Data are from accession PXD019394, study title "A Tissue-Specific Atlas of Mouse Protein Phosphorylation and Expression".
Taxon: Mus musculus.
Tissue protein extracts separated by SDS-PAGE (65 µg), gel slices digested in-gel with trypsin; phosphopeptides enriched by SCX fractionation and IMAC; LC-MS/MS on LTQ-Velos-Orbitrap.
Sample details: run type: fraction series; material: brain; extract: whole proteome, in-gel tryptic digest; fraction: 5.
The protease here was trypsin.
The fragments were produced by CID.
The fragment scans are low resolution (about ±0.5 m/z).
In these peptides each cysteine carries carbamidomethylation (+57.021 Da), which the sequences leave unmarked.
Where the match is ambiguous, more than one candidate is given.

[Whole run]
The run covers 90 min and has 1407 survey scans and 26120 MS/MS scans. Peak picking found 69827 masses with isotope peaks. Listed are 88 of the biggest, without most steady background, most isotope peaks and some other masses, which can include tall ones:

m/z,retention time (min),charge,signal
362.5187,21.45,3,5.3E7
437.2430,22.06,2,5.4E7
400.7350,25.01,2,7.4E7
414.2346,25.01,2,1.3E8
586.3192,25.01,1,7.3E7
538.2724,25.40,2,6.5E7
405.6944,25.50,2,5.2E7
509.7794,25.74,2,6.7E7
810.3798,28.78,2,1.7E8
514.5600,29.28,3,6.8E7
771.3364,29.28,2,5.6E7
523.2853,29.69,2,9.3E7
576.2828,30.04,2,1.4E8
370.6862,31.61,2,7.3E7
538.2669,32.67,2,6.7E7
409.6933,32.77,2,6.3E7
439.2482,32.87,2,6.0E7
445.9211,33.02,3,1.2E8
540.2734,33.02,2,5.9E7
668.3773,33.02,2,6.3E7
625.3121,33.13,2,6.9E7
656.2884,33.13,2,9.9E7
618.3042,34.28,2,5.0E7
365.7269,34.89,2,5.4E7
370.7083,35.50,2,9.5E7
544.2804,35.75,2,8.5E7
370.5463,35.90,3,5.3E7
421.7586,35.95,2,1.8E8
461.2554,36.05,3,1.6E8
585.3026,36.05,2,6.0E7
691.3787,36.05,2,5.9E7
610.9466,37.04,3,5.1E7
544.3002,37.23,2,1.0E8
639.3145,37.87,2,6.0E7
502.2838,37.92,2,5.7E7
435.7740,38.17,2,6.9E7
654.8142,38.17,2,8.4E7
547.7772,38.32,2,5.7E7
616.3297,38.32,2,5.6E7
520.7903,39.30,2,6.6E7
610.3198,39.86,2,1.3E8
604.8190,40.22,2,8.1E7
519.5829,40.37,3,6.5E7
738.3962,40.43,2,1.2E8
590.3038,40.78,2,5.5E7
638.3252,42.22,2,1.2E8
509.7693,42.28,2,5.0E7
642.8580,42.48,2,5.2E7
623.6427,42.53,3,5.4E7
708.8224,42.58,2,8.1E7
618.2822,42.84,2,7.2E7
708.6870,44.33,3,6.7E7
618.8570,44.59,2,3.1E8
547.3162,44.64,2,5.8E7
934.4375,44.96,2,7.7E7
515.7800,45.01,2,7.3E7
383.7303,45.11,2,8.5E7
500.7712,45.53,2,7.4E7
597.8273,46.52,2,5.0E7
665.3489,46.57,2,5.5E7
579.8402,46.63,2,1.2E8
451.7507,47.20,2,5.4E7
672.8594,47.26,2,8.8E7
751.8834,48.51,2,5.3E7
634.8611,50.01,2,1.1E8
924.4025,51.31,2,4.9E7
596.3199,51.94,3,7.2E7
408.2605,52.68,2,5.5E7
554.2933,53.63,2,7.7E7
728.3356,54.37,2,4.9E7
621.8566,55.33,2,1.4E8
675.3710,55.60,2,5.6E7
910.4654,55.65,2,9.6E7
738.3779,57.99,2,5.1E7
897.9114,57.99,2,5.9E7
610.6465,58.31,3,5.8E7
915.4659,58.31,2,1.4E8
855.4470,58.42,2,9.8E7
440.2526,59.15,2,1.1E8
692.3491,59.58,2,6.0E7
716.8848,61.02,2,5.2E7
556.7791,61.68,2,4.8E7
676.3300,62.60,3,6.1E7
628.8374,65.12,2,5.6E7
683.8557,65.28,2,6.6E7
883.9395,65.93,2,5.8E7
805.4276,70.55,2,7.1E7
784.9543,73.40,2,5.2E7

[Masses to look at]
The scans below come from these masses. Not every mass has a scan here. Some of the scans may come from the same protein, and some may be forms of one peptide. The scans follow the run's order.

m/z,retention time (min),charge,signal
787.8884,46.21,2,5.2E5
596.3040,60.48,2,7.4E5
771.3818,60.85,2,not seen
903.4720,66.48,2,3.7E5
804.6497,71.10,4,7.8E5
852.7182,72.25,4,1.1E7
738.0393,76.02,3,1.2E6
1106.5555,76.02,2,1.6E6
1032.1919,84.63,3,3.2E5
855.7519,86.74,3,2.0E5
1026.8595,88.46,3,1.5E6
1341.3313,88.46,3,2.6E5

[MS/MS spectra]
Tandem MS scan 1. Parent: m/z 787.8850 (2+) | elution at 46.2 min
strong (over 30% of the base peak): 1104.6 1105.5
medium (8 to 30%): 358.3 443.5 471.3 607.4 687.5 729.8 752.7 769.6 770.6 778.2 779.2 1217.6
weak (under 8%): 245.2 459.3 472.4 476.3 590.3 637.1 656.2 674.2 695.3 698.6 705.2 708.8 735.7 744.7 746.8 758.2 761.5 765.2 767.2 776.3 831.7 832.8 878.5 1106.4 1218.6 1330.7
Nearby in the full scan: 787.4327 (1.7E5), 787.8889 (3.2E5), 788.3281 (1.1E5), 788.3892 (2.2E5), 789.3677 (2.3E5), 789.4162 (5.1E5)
Leading candidate: DEIYIPLQDEDPK (confidence 0.40); else PFIIPEGASGNSEEK (confidence 0.25)
More than one sequence is compatible with the scan.
Source protein: HECT domain E3 ubiquitin protein ligase 4 (Hectd4, E9Q2E4), if the peptide is right
Fragment ions (best match): 245.2 is b2, 358.3 is b3, 471.3 is y4-NH3 or y8²⁺, 1217.6 is y10, 1218.6 is y10 M+1, 1330.7 is y11

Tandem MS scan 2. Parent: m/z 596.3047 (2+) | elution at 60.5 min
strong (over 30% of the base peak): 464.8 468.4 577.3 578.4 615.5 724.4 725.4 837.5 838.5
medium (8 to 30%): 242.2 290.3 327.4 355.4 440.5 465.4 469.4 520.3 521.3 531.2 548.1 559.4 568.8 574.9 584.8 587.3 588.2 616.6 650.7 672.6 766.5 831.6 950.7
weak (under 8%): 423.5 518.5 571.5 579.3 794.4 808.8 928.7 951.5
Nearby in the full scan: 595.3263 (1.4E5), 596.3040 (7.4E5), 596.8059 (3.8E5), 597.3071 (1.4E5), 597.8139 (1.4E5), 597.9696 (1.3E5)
Leading candidate: AGLILFGN[Deamidated]DDR (confidence 0.95)
Source protein: Cytosolic 10-formyltetrahydrofolate dehydrogenase (Aldh1l1, Q8R0Y6)
Fragment ions: 242.2 is b3, 290.3 is y2, 327.4 is a4, 355.4 is b4, 468.4 is b5, 469.4 is b5 M+1, 520.3 is y4, 559.4 is y5-H2O, 577.3 is y5, 578.4 is y5 M+1, 587.3 is precursor-H2O²⁺, 615.5 is b6, 616.6 is b6 M+1, 672.6 is b7, 724.4 is y6, 725.4 is y6 M+1, 837.5 is y7, 950.7 is y8, 951.5 is y8 M+1

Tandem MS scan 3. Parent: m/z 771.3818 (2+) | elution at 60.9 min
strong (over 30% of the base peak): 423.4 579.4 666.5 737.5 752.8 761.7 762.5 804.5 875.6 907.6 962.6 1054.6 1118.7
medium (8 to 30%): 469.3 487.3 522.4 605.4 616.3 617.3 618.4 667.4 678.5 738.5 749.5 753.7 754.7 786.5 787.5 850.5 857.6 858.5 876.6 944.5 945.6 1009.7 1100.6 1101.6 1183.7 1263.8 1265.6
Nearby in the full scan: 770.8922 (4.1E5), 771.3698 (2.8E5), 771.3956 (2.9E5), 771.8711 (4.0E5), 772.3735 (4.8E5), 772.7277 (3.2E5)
Leading candidate: ANATEFGLASGVFTR picked at isotope +1 (confidence 0.90)
Source protein: Cytosolic 10-formyltetrahydrofolate dehydrogenase (Aldh1l1, Q8R0Y6)
Fragment ions: 423.4 is y3, 469.3 is b5-H2O, 487.3 is b5, 522.4 is y4, 579.4 is y5, 616.3 is b6-H2O, 617.3 is b6-NH3, 666.5 is y6, 667.4 is y6 M+1, 678.5 is y13²⁺, 737.5 is y7, 738.5 is y7 M+1, 761.7 is precursor-H2O²⁺, 786.5 is b8-H2O, 787.5 is b8-NH3, 804.5 is b8, 850.5 is y8, 857.6 is b9-H2O, 858.5 is b9-NH3, 875.6 is b9, 876.6 is b9 M+1, 907.6 is y9, 944.5 is b10-H2O, 962.6 is b10, 1054.6 is y10, 1100.6 is b12-H2O, 1118.7 is b12, 1183.7 is y11, 1265.6 is b13

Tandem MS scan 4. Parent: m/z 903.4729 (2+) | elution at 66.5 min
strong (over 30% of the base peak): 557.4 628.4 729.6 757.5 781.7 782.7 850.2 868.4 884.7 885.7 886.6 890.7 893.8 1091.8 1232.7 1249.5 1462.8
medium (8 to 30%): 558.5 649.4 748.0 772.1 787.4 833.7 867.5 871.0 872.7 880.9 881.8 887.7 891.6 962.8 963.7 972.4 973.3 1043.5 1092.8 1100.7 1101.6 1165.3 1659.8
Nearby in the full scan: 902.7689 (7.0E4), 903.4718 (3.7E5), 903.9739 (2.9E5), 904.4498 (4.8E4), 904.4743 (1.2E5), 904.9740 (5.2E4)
Leading candidate: MLVTEDNVFEAPTLVK (confidence 0.90)
Source protein: CD166 antigen (Alcam, Q61490)
Fragment ions: 557.4 is y5, 558.5 is y5 M+1, 628.4 is y6, 757.5 is y7, 781.7 is y14²⁺, 1100.7 is y10-NH3, 1101.6 is y10-NH3 M+1, 1232.7 is y11, 1249.5 is b11, 1462.8 is y13, 1659.8 is b15

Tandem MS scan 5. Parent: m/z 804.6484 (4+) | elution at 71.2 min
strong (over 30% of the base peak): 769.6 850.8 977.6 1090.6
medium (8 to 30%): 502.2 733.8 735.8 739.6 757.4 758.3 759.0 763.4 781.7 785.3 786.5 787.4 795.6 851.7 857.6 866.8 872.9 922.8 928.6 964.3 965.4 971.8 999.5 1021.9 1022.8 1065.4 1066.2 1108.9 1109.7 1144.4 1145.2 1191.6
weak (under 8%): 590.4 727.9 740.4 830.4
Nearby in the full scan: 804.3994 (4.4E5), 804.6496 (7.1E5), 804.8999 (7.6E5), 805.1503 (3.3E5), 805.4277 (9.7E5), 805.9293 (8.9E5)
Leading candidate: WVNEAQEAASSDNIMVQ[Deamidated]YHALGLLYHVR (confidence 0.75); else WVNEAQEAASSDN[Deamidated]IMVQYHALGLLYHVR (confidence 0.05)
Localization is not certain.
Source protein: Coatomer subunit gamma-1 (Copg1, Q9QZE5)
Fragment ions (best match): 758.3 is b14²⁺, 787.4 is y21³⁺, 830.4 is y22³⁺, 850.8 is y14²⁺, 857.6 is y7, 928.6 is b8, 977.6 is y26³⁺, 999.5 is b9, 1065.4 is y18²⁺

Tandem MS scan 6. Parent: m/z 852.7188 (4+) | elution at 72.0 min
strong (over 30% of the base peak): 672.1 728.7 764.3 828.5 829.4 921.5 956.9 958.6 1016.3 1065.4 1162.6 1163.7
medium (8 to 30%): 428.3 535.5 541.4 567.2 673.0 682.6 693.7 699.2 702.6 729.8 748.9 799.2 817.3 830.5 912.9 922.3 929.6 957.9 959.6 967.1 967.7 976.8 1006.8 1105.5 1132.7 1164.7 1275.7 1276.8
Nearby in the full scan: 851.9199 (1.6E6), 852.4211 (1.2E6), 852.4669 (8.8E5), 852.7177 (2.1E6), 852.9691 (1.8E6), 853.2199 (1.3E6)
Leading candidate: LTFFNSTLNTSGLVAQ[Deamidated]GEALPIPGAHRPGLVTK (confidence 0.40); else LTFFNSTLNTSGLVAQGEALPIPGAHRPGLVTK picked at isotope +1 (confidence 0.25); else LTFFNSTLN[Deamidated]TSGLVAQGEALPIPGAHRPGLVTK (confidence 0.10); else LTFFN[Deamidated]STLNTSGLVAQGEALPIPGAHRPGLVTK (confidence 0.10)
Source protein: Cytosolic 10-formyltetrahydrofolate dehydrogenase (Aldh1l1, Q8R0Y6)
Fragment ions (best match): 672.1 is y13²⁺, 764.3 is y15²⁺, 828.5 is y16²⁺, 921.5 is y18²⁺, 956.9 is y19²⁺, 976.8 is b19²⁺, 1006.8 is y20²⁺, 1016.3 is y30³⁺, 1065.4 is y31³⁺, 1132.7 is y11

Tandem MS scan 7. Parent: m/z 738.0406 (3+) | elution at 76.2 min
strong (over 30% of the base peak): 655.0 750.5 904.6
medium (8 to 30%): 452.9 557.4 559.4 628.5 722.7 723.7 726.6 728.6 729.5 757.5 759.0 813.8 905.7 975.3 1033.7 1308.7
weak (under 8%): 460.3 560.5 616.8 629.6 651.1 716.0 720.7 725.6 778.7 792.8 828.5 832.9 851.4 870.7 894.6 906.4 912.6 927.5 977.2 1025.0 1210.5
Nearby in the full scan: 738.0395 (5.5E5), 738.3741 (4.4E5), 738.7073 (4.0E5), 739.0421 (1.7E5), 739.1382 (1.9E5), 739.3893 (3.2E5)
Against scan 4, the neutral mass is about 406.17 Da heavier. Shared peaks include scan 4's y5, y6 and y7.
Leading candidate: FVCMLVTEDNVFEAPTLVK (confidence 0.99)
Source protein: CD166 antigen (Alcam, Q61490)
Fragment ions: 452.9 is y8²⁺, 460.3 is y4, 557.4 is y5, 559.4 is y10²⁺, 616.8 is y11²⁺, 628.5 is y6, 629.6 is y6 M+1, 655.0 is b11²⁺, 728.6 is b12²⁺, 750.5 is b6, 757.5 is y7, 792.8 is b13²⁺, 828.5 is b14²⁺, 851.4 is b7, 894.6 is y16-H2O²⁺, 904.6 is y8, 905.7 is y8 M+1, 927.5 is b16²⁺, 975.3 is b17-H2O²⁺ or y17-NH3²⁺, 1033.7 is b18²⁺, 1308.7 is b11

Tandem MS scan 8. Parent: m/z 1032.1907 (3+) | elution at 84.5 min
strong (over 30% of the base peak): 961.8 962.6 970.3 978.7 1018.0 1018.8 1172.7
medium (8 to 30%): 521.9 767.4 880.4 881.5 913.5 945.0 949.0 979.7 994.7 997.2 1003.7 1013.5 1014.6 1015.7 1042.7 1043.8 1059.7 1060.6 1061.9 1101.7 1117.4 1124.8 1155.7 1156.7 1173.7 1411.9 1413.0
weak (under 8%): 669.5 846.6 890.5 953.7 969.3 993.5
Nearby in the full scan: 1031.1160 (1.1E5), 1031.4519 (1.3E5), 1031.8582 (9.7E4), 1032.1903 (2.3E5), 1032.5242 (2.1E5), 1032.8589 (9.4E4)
Leading candidate: YQALGAELNVLPFCSQFIPM[Oxidation]EVINAPR picked at isotope +1 (confidence 0.55)
Source protein: Cytosolic 10-formyltetrahydrofolate dehydrogenase (Aldh1l1, Q8R0Y6), if the peptide is right
Fragment ions: 521.9 is y9²⁺, 669.5 is y6, 846.6 is b8, 961.8 is y16²⁺, 970.3 is b17²⁺, 1018.0 is y17²⁺, 1042.7 is y9, 1043.8 is y9 M+1, 1059.7 is b10, 1060.6 is b10 M+1, 1124.8 is y19²⁺, 1155.7 is y10, 1156.7 is y10 M+1, 1172.7 is b11, 1173.7 is b11 M+1, 1411.9 is b25²⁺

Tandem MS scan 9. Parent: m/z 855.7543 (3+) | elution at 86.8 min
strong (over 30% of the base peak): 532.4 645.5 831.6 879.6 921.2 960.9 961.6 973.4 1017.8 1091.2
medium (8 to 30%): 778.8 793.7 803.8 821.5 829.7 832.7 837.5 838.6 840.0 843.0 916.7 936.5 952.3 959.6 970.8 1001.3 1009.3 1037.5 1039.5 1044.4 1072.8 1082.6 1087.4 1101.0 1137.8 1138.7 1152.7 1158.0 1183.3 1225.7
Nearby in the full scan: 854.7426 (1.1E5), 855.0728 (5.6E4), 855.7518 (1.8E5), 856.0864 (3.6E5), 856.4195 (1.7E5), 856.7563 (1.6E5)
Leading candidate: DNYDLLEENHSYIQWLFPLR (confidence 0.99)
Source protein: Opioid growth factor receptor (Ogfr, Q99PG2)
Fragment ions: 532.4 is y4, 645.5 is y5, 803.8 is b13²⁺, 831.6 is y6, 832.7 is y6 M+1, 916.7 is y14²⁺, 959.6 is y7, 960.9 is b15²⁺, 973.4 is y15²⁺, 1017.8 is b16²⁺, 1072.8 is y8, 1087.4 is y17²⁺, 1091.2 is b17²⁺, 1225.7 is y19²⁺

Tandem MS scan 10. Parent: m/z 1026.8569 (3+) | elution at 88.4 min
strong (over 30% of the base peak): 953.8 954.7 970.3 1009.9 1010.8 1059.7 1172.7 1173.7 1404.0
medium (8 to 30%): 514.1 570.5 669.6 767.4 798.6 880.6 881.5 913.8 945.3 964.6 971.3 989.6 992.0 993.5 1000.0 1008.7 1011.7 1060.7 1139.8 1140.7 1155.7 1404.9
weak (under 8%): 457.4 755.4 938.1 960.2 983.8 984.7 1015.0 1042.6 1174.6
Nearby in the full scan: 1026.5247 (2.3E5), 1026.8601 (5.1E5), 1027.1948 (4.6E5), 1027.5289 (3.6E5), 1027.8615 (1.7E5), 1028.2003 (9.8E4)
Leading candidate: YQALGAELNVLPFCSQFIPMEVINAPR picked at isotope +1 (confidence 0.35); else YQALGAELNVLPFCSQ[Deamidated]FIPMEVINAPR (confidence 0.25); else YQALGAELN[Deamidated]VLPFCSQFIPMEVINAPR (confidence 0.15); else YQ[Deamidated]ALGAELNVLPFCSQFIPMEVINAPR (confidence 0.05)
Source protein: Cytosolic 10-formyltetrahydrofolate dehydrogenase (Aldh1l1, Q8R0Y6), if the peptide is right
Fragment ions (best match): 457.4 is y4, 514.1 is y9²⁺, 570.5 is y5, 669.6 is y6, 798.6 is y7, 953.8 is y16²⁺, 970.3 is b17²⁺, 1008.7 is y9-H2O, 1009.9 is y17²⁺, 1042.6 is b10-NH3, 1059.7 is b10 or y18²⁺, 1139.8 is y10, 1155.7 is b11-NH3, 1172.7 is b11, 1173.7 is b11 M+1, 1404.0 is b25²⁺

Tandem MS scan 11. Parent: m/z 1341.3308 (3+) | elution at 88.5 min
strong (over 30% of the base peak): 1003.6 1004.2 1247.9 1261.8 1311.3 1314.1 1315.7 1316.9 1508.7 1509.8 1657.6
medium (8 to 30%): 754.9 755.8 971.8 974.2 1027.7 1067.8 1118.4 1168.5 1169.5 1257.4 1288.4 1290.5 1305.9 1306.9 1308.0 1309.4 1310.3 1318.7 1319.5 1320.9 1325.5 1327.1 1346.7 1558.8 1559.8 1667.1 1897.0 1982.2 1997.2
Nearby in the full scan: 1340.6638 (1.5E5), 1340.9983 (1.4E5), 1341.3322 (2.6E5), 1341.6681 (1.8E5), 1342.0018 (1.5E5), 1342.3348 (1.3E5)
Leading candidate: LESLTDASSPVSVLVWTTQPWTIPANQAICYM[Oxidation]PEAK picked at isotope +2 (confidence 0.85)
Source protein: Isoleucine--tRNA ligase, mitochondrial (Iars2, Q8BIJ6)
Fragment ions: 754.9 is y13²⁺, 1003.6 is y17²⁺, 1067.8 is y18²⁺, 1118.4 is y19²⁺, 1168.5 is y20²⁺, 1169.5 is b12-H2O, 1247.9 is b23-H2O²⁺, 1261.8 is y21²⁺, 1311.3 is y22²⁺, 1508.7 is y13, 1509.8 is y13 M+1, 1558.8 is y27²⁺

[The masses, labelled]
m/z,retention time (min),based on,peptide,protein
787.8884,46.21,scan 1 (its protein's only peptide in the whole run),DEIYIPLQDEDPK (only a guess),"Hectd4, if the peptide is right (rests on one peptide)"
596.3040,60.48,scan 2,AGLILFGN[Deamidated]DDR,Aldh1l1
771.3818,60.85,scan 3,ANATEFGLASGVFTR picked at isotope +1,Aldh1l1
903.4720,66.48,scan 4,MLVTEDNVFEAPTLVK,Alcam
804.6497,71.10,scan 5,WVNEAQEAASSDNIMVQ[Deamidated]YHALGLLYHVR (site uncertain),Copg1
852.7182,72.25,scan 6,LTFFNSTLNTSGLVAQ[Deamidated]GEALPIPGAHRPGLVTK (modification uncertain),Aldh1l1
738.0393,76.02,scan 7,FVCMLVTEDNVFEAPTLVK,Alcam
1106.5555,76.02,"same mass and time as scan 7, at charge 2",FVCMLVTEDNVFEAPTLVK,Alcam
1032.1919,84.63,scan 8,YQALGAELNVLPFCSQFIPM[Oxidation]EVINAPR picked at isotope +1 (uncertain),"Aldh1l1, if the peptide is right"
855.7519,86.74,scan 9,DNYDLLEENHSYIQWLFPLR,Ogfr
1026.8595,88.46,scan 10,YQALGAELNVLPFCSQFIPMEVINAPR picked at isotope +1 (only a guess),"Aldh1l1, if the peptide is right"
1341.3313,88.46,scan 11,LESLTDASSPVSVLVWTTQPWTIPANQAICYM[Oxidation]PEAK picked at isotope +2,Iars2

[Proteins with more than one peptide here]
- Scans 2, 3 and 6: 3 peptides of Cytosolic 10-formyltetrahydrofolate dehydrogenase (Aldh1l1, Q8R0Y6). These scans cover residues 242-285 and 827-841 of its 902 residues. Scans 8 and 10 may belong here too.
- Scans 4 and 7: 2 peptides of CD166 antigen (Alcam, Q61490). These scans cover residues 111-129 of its 583 residues.